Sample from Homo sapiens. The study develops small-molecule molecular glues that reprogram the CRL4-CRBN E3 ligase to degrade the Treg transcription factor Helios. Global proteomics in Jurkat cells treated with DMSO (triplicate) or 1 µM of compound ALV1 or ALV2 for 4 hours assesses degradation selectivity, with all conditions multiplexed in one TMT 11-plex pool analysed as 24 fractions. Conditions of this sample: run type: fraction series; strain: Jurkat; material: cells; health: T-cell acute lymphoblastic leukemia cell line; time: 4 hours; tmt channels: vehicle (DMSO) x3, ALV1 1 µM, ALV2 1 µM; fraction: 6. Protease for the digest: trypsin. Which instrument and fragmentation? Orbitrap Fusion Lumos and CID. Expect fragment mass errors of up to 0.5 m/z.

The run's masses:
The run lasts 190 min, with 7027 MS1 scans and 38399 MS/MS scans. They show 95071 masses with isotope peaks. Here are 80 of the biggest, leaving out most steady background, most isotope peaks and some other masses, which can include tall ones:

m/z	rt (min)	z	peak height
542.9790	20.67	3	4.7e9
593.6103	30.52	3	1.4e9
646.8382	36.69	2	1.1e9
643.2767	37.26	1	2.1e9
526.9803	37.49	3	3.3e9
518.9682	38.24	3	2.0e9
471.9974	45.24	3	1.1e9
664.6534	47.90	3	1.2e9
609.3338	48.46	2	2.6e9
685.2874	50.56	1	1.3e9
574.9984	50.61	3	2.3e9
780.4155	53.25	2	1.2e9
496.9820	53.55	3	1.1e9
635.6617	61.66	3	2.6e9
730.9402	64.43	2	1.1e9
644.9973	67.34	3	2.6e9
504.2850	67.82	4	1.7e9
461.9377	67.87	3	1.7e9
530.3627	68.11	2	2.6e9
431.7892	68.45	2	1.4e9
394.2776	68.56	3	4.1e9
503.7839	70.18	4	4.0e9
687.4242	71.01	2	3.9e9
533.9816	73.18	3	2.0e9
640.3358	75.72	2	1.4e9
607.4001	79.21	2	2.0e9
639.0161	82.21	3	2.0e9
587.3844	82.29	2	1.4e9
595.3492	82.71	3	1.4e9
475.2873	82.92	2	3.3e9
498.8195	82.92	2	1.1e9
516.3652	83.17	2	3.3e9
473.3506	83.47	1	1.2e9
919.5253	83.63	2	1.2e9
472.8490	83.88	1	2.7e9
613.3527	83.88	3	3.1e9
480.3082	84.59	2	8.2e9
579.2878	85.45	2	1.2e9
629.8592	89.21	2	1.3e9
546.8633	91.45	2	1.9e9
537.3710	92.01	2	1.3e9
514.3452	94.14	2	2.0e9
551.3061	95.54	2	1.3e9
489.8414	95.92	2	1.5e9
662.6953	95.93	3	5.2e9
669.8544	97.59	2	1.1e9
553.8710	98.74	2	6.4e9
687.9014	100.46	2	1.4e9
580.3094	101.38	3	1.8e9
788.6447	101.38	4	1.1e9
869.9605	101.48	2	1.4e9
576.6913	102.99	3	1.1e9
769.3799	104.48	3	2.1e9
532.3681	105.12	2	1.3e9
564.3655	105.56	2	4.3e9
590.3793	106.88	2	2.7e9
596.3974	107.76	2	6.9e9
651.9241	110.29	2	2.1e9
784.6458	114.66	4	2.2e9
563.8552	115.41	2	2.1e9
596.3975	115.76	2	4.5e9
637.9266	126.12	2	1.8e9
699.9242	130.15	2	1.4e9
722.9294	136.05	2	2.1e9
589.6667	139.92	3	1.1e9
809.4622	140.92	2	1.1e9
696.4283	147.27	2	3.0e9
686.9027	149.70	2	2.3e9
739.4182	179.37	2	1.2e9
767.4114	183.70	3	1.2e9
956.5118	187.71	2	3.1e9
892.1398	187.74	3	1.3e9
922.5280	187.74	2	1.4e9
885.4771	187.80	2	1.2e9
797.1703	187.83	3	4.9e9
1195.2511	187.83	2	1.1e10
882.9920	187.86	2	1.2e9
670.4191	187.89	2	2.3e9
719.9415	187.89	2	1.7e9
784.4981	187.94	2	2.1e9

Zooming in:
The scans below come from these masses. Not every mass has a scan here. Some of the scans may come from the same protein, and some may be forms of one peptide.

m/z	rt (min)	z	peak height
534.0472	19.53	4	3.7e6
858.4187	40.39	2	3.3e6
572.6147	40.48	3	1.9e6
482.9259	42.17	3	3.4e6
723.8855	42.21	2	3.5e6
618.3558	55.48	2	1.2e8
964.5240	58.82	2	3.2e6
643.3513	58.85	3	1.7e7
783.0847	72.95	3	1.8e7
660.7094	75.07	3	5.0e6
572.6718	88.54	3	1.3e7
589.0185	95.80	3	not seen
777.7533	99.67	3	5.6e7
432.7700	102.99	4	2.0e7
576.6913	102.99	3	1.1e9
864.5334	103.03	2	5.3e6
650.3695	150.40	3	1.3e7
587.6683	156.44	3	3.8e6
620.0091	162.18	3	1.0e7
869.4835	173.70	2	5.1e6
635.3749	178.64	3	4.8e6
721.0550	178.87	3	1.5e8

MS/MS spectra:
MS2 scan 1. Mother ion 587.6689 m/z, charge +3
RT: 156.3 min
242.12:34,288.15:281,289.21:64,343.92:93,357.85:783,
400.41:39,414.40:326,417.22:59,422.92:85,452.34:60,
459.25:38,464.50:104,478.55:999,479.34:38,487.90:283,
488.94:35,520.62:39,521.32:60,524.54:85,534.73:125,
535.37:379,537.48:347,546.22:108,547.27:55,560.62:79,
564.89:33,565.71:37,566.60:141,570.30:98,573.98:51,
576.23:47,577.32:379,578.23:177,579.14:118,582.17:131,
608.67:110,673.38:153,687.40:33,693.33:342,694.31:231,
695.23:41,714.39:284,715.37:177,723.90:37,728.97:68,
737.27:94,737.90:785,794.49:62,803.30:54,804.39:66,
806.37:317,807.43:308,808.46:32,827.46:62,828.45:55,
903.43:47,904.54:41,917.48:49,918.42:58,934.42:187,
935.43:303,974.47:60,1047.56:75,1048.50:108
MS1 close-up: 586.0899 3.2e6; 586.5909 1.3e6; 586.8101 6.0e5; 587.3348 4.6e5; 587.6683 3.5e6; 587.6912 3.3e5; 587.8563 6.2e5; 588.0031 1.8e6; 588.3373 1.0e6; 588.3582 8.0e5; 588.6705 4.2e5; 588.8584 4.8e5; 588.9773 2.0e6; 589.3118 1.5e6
Peak annotations:
b6++: 478.55
b10++: 737.90
b4++: 357.85
b3+: 577.32
y5+: 693.33
b5++ or b2+: 414.40
y6+: 806.37
b4+: 714.39
y11+++: 487.90
y2+: 288.15
y7+: 934.42
b3+ 13C: 578.23
b9++: 673.38
b7++: 534.73
b8++: 608.67
y4+: 546.22
y8++: 524.54
y8+: 1047.56
b5+: 827.46
y3+: 417.22
ID: (+229.16)-AIYHLQLFEELR
Confidence: secure
From: Pyruvate kinase PKM (PKM, P14618)

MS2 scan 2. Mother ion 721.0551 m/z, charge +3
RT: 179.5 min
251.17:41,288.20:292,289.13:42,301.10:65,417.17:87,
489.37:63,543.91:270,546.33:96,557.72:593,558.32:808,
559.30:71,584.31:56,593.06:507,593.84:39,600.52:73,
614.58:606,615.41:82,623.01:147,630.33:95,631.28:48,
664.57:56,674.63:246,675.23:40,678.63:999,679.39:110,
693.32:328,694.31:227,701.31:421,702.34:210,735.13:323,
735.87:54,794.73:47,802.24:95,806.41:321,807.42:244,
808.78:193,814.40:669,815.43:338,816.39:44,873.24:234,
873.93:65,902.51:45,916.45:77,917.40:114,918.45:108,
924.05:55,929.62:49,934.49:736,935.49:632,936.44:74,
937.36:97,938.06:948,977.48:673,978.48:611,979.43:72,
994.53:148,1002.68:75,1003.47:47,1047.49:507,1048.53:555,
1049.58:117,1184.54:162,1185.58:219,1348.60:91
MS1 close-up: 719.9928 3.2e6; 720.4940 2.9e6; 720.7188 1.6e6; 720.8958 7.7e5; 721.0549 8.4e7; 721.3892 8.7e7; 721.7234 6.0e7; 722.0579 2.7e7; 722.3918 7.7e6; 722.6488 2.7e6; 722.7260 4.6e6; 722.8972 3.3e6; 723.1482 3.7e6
Compared with scan 1, this peptide measures about 400.16 Da heavier. The peaks in common include scan 1's y2+, y3+, y4+, y5+, y6+, y7+ and y8+. Shifted by that mass, divided by the ion's charge: scan 1's b3+ to 977.48 (b7+ here), b4++ to 557.72 (b8++ here), b6++ to 678.63 (b10++ here), b7++ to 735.13 (b11++ here), b8++ to 808.78 (b12++ here).
Peak annotations:
b10++: 678.63
y7+: 934.49
b7+: 977.48
b6+: 814.40
b9++: 614.58
b8++: 557.72
y9++: 593.06
y8+: 1047.49
b5+: 701.31
b6+ 13C: 815.43
y5+: 693.32
b11++: 735.13
y6+: 806.41
y2+: 288.20
y10++: 674.63
b13++: 873.24
b5+ 13C: 702.34
b12++: 808.78
y9+: 1184.54
y7-NH3+: 917.40
b14++: 937.36
y4+: 546.33
b4+: 630.33
y13++: 802.24
y3+: 417.17
y7-H2O+: 916.45
b3+: 559.30
b4+ 13C: 631.28
y5-H2O+: 675.23
ID: (+229.16)-EAEAAIYHLQLFEELR
Confidence: secure
From: Pyruvate kinase PKM (PKM, P14618)

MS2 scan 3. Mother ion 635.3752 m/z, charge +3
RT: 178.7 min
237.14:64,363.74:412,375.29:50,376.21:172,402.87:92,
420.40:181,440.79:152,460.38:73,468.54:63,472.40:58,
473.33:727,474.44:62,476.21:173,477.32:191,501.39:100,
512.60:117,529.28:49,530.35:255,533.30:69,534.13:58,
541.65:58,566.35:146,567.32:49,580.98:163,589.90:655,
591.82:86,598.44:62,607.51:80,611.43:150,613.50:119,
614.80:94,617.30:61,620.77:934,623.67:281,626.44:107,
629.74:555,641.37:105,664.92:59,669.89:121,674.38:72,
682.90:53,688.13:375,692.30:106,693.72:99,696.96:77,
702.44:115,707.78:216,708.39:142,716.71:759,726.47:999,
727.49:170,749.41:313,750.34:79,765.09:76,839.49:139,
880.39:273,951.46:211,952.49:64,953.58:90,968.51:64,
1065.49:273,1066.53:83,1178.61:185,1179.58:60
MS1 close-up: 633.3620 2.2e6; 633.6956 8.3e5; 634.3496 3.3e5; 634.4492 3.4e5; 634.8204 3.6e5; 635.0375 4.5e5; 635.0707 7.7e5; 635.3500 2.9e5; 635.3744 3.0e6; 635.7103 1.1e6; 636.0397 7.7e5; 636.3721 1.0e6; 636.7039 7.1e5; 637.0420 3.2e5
Peak annotations:
y5+: 726.47
b12++: 716.71
y2+: 473.33
b9++: 589.90
p-H2O+++: 629.74
y5++: 363.74
b11++ or y11++: 688.13
b5+: 749.41
b6+: 880.39
b8+: 1065.49
y3+: 530.35
b7+: 951.46
y7++: 477.32
b9+: 1178.61
y6++: 420.40
b7++: 476.21
y1+: 376.21
y5+ 13C: 727.49
b9-H2O++: 580.98
y5-H2O+: 708.39
y6+: 839.49
y4+: 613.50
y8++: 512.60
b4+: 692.30
a3+: 501.39
y7+: 953.58
b8+ 13C: 1066.53
b5+ 13C: 750.34
b13++: 765.09
b4-H2O+: 674.38
b8++: 533.30
y2++: 237.14
b7+ 13C: 952.49
y2+ 13C: 474.44
b9+ 13C: 1179.58
b3+: 529.28
ID: (+229.16)-VVTYGMANLLT(-18.01)GPK(+229.16)
Confidence: probable
From: Synaptic vesicle membrane protein VAT-1 homolog (VAT1, Q99536)

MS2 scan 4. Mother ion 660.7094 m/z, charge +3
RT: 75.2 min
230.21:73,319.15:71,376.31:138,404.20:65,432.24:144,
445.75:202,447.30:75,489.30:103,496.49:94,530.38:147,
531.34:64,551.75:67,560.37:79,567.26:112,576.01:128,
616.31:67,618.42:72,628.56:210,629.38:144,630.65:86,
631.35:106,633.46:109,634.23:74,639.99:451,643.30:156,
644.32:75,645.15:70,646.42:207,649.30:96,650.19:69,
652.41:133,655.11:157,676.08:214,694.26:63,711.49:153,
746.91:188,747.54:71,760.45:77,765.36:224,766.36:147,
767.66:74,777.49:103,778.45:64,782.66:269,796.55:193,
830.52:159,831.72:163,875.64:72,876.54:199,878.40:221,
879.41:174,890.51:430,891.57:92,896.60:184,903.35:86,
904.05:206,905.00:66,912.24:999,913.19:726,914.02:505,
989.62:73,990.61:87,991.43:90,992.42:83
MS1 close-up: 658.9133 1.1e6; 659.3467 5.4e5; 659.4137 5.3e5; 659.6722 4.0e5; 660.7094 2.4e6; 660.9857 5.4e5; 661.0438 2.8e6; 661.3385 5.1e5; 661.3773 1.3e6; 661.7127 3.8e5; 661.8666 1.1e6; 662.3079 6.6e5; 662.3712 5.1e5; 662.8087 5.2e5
Peak annotations:
y6+: 890.51
b5+: 765.36
b6+: 878.40
y6++: 445.75
b11++: 831.72
y5+: 777.49
b7++: 496.49
y6+ 13C: 891.57
b7+: 991.43
b13++: 903.35
y5-NH3+: 760.45
y7+: 989.62
y3+: 319.15
y8++: 551.75
y5+ 13C: 778.45
b4+: 694.26
ID: (+229.16)-C(+57.02)C(+57.02)SGAIIVLTK(+229.16)SGR
Confidence: secure
From: Pyruvate kinase PKM (PKM, P14618)

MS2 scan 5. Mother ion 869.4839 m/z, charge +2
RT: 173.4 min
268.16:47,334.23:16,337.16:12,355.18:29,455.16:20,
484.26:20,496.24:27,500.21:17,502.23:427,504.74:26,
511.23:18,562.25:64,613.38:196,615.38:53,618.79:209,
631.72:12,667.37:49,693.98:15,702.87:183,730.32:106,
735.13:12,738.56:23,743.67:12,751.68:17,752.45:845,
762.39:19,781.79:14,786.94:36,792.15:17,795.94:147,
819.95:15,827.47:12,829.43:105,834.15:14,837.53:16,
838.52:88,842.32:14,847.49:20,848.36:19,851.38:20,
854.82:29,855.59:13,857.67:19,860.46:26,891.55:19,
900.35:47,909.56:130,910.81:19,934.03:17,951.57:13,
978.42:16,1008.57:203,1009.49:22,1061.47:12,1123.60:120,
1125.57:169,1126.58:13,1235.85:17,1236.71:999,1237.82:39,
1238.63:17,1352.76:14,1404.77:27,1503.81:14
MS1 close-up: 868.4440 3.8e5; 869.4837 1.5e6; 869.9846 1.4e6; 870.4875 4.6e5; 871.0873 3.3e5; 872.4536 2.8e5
Peak annotations:
b11+: 1236.71
y5+: 502.23
b9+: 1008.57
b4+: 613.38
y12+: 1125.57
b8+: 909.56
b10+: 1123.60
y7+: 730.32
y8+: 829.43
b7+: 838.52
y6+: 615.38
y9+: 900.35
b11+ 13C: 1237.82
b13+: 1404.77
p-H2O++: 860.46
b9+ 13C: 1009.49
y5-H2O+: 484.26
b14+: 1503.81
y12+ 13C: 1126.58
ID: (+229.16)-GVNLPGAAVDLPAVSE
Confidence: secure
From: Pyruvate kinase PKM (PKM, P14618)

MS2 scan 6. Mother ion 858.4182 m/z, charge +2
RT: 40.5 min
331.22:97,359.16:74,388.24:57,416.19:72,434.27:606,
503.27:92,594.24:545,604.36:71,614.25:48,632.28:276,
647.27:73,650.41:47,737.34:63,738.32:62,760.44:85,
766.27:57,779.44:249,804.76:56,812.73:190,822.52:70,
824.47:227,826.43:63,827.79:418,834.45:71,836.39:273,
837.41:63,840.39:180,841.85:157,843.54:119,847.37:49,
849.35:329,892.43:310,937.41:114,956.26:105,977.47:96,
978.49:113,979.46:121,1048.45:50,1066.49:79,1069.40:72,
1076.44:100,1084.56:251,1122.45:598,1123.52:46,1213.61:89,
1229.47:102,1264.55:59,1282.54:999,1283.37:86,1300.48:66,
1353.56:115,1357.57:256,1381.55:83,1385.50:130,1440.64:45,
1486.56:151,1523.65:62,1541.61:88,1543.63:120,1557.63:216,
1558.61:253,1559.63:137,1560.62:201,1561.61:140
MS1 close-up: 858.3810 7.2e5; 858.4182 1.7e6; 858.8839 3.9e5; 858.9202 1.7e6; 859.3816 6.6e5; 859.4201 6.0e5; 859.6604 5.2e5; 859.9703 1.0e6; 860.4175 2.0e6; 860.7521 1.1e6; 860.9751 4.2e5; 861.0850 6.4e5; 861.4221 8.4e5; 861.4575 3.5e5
Peak annotations:
b10+: 1282.54
y4+: 434.27
p-H2O++: 849.35
b6+: 892.43
b4+: 632.28
y13+: 1357.57
y10+: 1084.56
b5+: 779.44
y8+: 824.47
b7+: 979.46
b11+: 1353.56
y9+: 937.41
a1+: 331.22
b3+: 503.27
y11+: 1213.61
b13+: 1541.61
b10+ 13C: 1283.37
b1+: 359.16
a4+: 604.36
y12+: 1300.48
y7+: 737.34
b13-H2O+: 1523.65
b10-H2O+: 1264.55
a2+: 388.24
b8-H2O+: 1048.45
b4-H2O+: 614.25
y6+: 650.41
b12+: 1440.64
ID: (+229.16)-EGSEFLSSTDASTR
Confidence: secure
From: WD repeat-containing protein 25 (WDR25, Q64LD2)

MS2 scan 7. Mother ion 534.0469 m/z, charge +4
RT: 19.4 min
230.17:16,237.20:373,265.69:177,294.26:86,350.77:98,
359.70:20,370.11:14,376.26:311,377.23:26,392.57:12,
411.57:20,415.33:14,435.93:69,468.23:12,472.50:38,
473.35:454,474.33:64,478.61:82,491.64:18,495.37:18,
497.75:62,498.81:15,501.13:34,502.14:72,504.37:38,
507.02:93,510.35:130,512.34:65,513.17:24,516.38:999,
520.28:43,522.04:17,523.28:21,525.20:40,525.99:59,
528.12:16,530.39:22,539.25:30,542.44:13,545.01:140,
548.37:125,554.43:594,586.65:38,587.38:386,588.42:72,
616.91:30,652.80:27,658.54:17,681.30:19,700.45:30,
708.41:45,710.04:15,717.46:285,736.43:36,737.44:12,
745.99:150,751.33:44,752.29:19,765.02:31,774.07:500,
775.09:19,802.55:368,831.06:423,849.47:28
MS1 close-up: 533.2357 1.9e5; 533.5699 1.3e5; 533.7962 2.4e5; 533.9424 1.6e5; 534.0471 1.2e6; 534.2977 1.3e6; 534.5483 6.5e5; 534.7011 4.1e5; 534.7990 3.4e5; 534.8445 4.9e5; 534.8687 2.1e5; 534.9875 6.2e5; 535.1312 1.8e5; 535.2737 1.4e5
Peak annotations:
b9+++: 516.38
b11+++: 554.43
b9++: 774.07
y2+: 473.35
b11++: 831.06
y4+: 587.38
y2++: 237.20
b10++ or a3+: 802.55
y1+: 376.26
b8++: 717.46
y3++: 265.69
y5++: 350.77
y4++: 294.26
b8+++: 478.61
y3-H2O+: 512.34
y2+ 13C: 474.33
y5+: 700.45
y1+ 13C: 377.23
y3-H2O+ 13C: 513.17
y3+: 530.39
ID: K(+229.16)K(+229.16)DDDDEEIGGPK(+229.16)
Confidence: favoured
Other possibilities: (+229.16)-KK(+229.16)DDDDEEIGGPK(+229.16) (outside chance)
From: N-alpha-acetyltransferase 15, NatA auxiliary subunit (NAA15, Q9BXJ9)

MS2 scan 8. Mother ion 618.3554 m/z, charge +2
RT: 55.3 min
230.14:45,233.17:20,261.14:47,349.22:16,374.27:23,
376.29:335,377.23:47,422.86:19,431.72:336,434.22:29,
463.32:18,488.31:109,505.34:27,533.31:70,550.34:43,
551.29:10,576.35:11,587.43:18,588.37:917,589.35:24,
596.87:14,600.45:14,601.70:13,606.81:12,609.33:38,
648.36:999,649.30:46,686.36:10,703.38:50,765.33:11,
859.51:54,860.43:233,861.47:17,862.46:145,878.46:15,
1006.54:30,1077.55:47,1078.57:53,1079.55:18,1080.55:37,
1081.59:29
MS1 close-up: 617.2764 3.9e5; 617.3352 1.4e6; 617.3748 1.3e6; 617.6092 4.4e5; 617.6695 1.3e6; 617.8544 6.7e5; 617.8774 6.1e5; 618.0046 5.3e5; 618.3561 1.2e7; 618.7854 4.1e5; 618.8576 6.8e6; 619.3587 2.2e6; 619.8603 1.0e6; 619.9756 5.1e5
Peak annotations:
b4+: 648.36
y3+: 588.37
y1+: 376.29
b6+: 860.43
b3+: 533.31
y6+: 859.51
y4+: 703.38
b1+: 377.23
b4+ 13C: 649.30
p-H2O++: 609.33
b2+: 434.22
a3+: 505.34
y3+ 13C: 589.35
b6+ 13C: 861.47
a1+: 349.22
ID: (+229.16)-FGVDPDK(+229.16)
Confidence: secure
From: Cyclin-T1 (CCNT1, O60563)

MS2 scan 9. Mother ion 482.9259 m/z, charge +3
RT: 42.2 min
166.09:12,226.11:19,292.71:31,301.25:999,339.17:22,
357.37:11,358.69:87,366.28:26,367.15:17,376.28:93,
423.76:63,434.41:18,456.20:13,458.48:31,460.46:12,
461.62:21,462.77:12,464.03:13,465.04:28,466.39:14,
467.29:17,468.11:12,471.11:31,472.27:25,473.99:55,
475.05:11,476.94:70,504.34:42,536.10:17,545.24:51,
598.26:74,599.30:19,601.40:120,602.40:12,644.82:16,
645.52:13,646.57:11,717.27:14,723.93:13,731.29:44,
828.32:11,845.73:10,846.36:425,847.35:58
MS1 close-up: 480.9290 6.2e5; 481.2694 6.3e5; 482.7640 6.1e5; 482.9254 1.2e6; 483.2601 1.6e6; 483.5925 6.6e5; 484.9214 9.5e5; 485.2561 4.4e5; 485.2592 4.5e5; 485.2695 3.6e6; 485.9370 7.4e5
Peak annotations:
y3++: 301.25
b5+: 846.36
y3+: 601.40
y1+: 376.28
y4++: 358.69
p-H2O+++: 476.94
b5++: 423.76
b5+ 13C: 847.35
b3+: 545.24
b4+: 731.29
y2+: 504.34
b4++: 366.28
y3+ 13C: 602.40
ID: (+229.16)-GEEWDPQK(+229.16)
Confidence: secure
From: Sperm-associated antigen 7 (SPAG7, O75391)

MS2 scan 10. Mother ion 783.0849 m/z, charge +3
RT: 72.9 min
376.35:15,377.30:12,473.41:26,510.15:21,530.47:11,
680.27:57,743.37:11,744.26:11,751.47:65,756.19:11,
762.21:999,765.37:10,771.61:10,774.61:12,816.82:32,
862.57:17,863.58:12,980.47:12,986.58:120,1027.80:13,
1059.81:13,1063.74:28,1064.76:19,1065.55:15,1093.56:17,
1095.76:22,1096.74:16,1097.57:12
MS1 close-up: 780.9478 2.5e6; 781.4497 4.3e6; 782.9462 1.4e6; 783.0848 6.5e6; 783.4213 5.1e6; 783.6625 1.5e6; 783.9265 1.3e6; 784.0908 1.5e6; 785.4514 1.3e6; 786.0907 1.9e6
Peak annotations:
y9++: 680.27
y12++: 816.82
y6++: 510.15
ID: (+229.16)-M(+15.99)PIEGSENPERPFLEK(+229.16)
Confidence: probable
From: Cyclin-T1 (CCNT1, O60563)

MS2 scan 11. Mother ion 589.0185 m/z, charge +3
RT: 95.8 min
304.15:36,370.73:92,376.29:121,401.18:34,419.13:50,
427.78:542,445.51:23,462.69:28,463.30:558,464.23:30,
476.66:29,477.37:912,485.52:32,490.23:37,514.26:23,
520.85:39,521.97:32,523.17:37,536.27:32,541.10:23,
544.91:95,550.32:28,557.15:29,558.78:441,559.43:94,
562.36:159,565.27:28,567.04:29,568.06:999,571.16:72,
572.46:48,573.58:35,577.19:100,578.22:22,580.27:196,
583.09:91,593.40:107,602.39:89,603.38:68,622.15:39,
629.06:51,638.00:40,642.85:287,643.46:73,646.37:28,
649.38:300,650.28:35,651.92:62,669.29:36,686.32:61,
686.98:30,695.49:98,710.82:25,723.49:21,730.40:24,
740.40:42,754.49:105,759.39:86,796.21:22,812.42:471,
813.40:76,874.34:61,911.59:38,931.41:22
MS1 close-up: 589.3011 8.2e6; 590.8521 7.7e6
Peak annotations:
b6++: 477.37
y2+: 463.30
b5++: 427.78
y5+: 812.42
b7++: 558.78
y4+: 649.38
b9-H2O++: 642.85
y3+: 562.36
y1+: 376.29
b8-H2O++: 593.40
b4++: 370.73
p-H2O+++: 583.09
b8++: 602.39
y5+ 13C: 813.40
b9++: 651.92
b4+: 740.40
y6+: 911.59
b2+: 490.23
y4+ 13C: 650.28
y2+ 13C: 464.23
ID: (+229.16)-FIIHNVYSVSK(+229.16)
Confidence: secure
From: DEP domain-containing protein 1B (DEPDC1B, Q8WUY9)

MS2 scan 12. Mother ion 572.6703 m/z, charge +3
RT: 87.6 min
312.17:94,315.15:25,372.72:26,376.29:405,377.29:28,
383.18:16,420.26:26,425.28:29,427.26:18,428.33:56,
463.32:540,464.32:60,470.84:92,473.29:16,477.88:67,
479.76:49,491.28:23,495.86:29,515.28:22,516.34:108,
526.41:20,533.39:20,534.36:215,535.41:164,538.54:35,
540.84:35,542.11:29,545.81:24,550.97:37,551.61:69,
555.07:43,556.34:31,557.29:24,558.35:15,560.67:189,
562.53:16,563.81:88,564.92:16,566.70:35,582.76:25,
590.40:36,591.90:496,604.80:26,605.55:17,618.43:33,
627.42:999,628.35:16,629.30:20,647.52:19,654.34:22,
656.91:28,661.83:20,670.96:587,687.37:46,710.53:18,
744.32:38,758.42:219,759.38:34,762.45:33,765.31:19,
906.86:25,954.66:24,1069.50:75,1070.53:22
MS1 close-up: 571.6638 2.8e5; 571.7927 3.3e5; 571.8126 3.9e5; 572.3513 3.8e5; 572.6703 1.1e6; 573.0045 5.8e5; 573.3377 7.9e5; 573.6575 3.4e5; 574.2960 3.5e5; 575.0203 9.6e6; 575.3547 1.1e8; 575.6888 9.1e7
Peak annotations:
b10++: 627.42
b11++: 670.96
y2+: 463.32
b9++: 591.90
y1+: 376.29
b5+: 758.42
y3+: 534.36
y3-H2O+: 516.34
y7-H2O++: 470.84
b8+: 1069.50
b7++: 477.88
y2+ 13C: 464.32
b6++: 428.33
y7++: 479.76
b4+: 687.37
b5+ 13C: 759.38
y5+: 762.45
y1+ 13C: 377.29
b7+: 954.66
b8+ 13C: 1070.53
y8++: 515.28
ID: (+229.16)-QLSEAPVDLASK(+229.16)
Confidence: secure
From: TERF1-interacting nuclear factor 2 (TINF2, Q9BSI4)

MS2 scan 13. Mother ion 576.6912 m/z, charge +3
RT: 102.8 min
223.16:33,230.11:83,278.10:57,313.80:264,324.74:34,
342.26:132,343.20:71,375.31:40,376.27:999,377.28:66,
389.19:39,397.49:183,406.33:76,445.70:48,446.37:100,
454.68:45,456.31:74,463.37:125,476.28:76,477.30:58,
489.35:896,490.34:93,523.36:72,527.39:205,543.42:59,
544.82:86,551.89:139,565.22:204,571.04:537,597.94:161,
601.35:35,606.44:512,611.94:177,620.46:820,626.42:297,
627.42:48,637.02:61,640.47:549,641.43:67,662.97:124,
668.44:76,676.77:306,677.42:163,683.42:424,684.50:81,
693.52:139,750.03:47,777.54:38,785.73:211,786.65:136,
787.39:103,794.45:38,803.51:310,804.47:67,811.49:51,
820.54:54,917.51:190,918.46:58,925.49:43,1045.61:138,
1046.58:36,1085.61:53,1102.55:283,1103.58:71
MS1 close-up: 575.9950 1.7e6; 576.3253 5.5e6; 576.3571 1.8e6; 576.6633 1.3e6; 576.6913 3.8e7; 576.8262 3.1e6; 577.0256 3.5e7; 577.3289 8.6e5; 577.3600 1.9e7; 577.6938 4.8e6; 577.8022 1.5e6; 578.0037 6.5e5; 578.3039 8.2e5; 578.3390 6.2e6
Peak annotations:
y1+: 376.27
y2+: 489.35
b9++: 620.46
b4+: 640.47
p-H2O+++: 571.04
y4+: 683.42
b5+: 803.51
b10++: 676.77
y3+: 626.42
b8+: 1102.55
y3++: 313.80
b3+: 527.39
b6+: 917.51
b8++: 551.89
y10++: 693.52
b7+: 1045.61
y4++: 342.26
y6++: 463.37
y2+ 13C: 490.34
y7++: 544.82
y4+ 13C: 684.50
y5++: 406.33
b2+: 456.31
b7++: 523.36
b8+ 13C: 1103.58
b4+ 13C: 641.43
b5+ 13C: 804.47
y1+ 13C: 377.28
y9++: 637.02
b6+ 13C: 918.46
b8-NH3+: 1085.61
y5+: 811.49
y3+ 13C: 627.42
y6+: 925.49
y5-NH3+: 794.45
b7+ 13C: 1046.58
y8++: 601.35
ID: (+229.16)-LLALYNQGHIK(+229.16)
Confidence: secure
From: Synaptic vesicle membrane protein VAT-1 homolog (VAT1, Q99536)

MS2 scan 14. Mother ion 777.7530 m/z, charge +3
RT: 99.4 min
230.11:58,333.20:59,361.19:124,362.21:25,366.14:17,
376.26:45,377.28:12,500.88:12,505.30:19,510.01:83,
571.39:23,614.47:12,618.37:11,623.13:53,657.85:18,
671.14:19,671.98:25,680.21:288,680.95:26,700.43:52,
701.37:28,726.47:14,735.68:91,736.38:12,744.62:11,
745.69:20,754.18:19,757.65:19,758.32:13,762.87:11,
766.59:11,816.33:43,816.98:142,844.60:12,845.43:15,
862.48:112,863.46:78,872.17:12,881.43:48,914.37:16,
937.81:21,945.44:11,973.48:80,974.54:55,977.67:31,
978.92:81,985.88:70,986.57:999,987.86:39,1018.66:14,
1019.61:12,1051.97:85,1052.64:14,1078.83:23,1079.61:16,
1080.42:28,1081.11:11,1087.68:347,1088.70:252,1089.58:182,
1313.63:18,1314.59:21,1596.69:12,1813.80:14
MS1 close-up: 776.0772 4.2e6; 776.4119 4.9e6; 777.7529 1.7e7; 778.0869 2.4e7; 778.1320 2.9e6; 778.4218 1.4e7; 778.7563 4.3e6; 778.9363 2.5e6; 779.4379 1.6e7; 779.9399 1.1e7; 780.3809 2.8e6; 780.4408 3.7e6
Compared with scan 10, the neutral mass is about 16.00 Da lighter. The peaks in common include scan 10's y6++, y9++ and y12++.
Peak annotations:
b8+: 1087.68
y9++: 680.21
b8+ 13C: 1088.70
b1+: 361.19
y5+: 862.48
b11++ or y10-H2O++: 735.68
y6++: 510.01
b15++: 978.92
b7+: 973.48
y5+ 13C: 863.46
y15++: 985.88
a1+: 333.20
b7+ 13C: 974.54
y8++: 623.13
b4+: 700.43
y13++: 881.43
y1+: 376.26
y12++: 816.33
b4+ 13C: 701.37
b1+ 13C: 362.21
b3+: 571.39
y14++: 937.81
b10+: 1313.63
y6+: 1018.66
y1+ 13C: 377.28
ID: (+229.16)-MPIEGSENPERPFLEK(+229.16)
Confidence: secure
From: Cyclin-T1 (CCNT1, O60563)

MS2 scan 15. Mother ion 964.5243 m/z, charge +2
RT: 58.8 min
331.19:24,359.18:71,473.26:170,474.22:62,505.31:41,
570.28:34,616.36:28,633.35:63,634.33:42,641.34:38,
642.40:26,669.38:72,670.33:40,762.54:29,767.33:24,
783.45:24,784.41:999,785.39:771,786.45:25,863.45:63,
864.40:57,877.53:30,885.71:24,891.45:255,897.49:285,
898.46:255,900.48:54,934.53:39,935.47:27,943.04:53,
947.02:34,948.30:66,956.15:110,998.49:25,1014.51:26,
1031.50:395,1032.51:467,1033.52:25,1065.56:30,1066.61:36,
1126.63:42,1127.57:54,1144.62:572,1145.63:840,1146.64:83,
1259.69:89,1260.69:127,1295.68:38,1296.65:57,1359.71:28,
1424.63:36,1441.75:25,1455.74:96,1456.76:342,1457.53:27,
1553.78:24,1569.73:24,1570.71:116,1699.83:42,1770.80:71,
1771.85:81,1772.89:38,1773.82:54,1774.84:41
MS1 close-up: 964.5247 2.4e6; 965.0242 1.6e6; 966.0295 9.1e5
Peak annotations:
b5+: 784.41
y8+: 1144.62
y7+: 1031.50
b6+: 897.49
b12++: 891.45
b2+: 473.26
y11+: 1455.74
y9+: 1259.69
b4+: 669.38
b1+: 359.18
y3+: 633.35
y5+: 863.45
b2+ 13C: 474.22
y8-NH3+: 1127.57
y8-H2O+: 1126.63
y2+: 505.31
b4+ 13C: 670.33
y6+: 934.53
a4+: 641.34
b10+: 1295.68
b3+: 570.28
b8+: 1065.56
y4+: 762.54
y3-NH3+: 616.36
y6+ 13C: 935.47
y7-NH3+: 1014.51
y12+: 1569.73
a1+: 331.19
b5-NH3+: 767.33
ID: (+229.16)-ENPVDLPATEQK(+229.16)E
Confidence: secure
From: TERF1-interacting nuclear factor 2 (TINF2, Q9BSI4)

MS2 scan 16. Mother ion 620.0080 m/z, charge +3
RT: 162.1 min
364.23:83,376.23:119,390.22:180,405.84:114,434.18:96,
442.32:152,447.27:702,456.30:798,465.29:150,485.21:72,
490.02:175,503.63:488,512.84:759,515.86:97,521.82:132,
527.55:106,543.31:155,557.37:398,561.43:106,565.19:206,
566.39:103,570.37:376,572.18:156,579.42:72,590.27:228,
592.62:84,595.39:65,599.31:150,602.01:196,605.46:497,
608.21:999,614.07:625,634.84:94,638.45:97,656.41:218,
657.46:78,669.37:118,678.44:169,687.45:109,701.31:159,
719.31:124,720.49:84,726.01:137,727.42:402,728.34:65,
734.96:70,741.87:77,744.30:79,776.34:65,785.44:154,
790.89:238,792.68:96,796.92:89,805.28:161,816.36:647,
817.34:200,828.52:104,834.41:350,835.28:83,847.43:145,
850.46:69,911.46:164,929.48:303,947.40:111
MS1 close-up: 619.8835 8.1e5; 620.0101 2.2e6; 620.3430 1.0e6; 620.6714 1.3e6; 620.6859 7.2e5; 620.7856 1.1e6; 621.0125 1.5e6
Peak annotations: no ion series assigned
ID: unknown

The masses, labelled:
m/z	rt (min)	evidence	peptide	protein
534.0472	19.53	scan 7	K(+229.16)K(+229.16)DDDDEEIGGPK(+229.16) (site uncertain)	NAA15
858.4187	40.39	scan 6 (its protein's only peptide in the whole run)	(+229.16)-EGSEFLSSTDASTR	WDR25 (rests on one peptide)
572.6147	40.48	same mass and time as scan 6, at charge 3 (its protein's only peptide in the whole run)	(+229.16)-EGSEFLSSTDASTR	WDR25 (rests on one peptide)
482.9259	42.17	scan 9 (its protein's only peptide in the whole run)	(+229.16)-GEEWDPQK(+229.16)	SPAG7 (rests on one peptide)
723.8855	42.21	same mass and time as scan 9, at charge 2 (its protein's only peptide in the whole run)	(+229.16)-GEEWDPQK(+229.16)	SPAG7 (rests on one peptide)
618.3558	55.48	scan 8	(+229.16)-FGVDPDK(+229.16)	CCNT1
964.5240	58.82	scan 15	(+229.16)-ENPVDLPATEQK(+229.16)E	TINF2
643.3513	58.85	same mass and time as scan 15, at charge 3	(+229.16)-ENPVDLPATEQK(+229.16)E	TINF2
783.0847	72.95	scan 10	(+229.16)-M(+15.99)PIEGSENPERPFLEK(+229.16)	CCNT1
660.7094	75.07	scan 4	(+229.16)-C(+57.02)C(+57.02)SGAIIVLTK(+229.16)SGR	PKM
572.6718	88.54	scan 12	(+229.16)-QLSEAPVDLASK(+229.16)	TINF2
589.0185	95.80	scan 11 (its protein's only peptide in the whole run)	(+229.16)-FIIHNVYSVSK(+229.16)	DEPDC1B (rests on one peptide)
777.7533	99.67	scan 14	(+229.16)-MPIEGSENPERPFLEK(+229.16)	CCNT1
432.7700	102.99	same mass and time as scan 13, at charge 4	(+229.16)-LLALYNQGHIK(+229.16)	VAT1
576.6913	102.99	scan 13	(+229.16)-LLALYNQGHIK(+229.16)	VAT1
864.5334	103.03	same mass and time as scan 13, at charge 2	(+229.16)-LLALYNQGHIK(+229.16)	VAT1
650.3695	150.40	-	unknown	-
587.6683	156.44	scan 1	(+229.16)-AIYHLQLFEELR	PKM
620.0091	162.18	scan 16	unknown	-
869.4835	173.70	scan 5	(+229.16)-GVNLPGAAVDLPAVSE	PKM
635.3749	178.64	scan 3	(+229.16)-VVTYGMANLLT(-18.01)GPK(+229.16)	VAT1
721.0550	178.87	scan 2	(+229.16)-EAEAAIYHLQLFEELR	PKM

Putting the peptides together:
- Scans 1, 2, 4 and 5: 4 peptides of Pyruvate kinase PKM (PKM, P14618). These scans cover residues 208-223, 384-399 and 423-436 of its 531 residues.
- Scans 3 and 13: 2 peptides of Synaptic vesicle membrane protein VAT-1 homolog (VAT1, Q99536). These scans cover residues 282-295 and 345-355 of its 393 residues.
- Scans 8, 10 and 14: 2 peptides of Cyclin-T1 (CCNT1, O60563). These scans cover residues 27-33 and 439-454 of its 726 residues.
- Scans 12 and 15: 2 peptides of TERF1-interacting nuclear factor 2 (TINF2, Q9BSI4). These scans cover residues 120-131 and 342-354 of its 451 residues.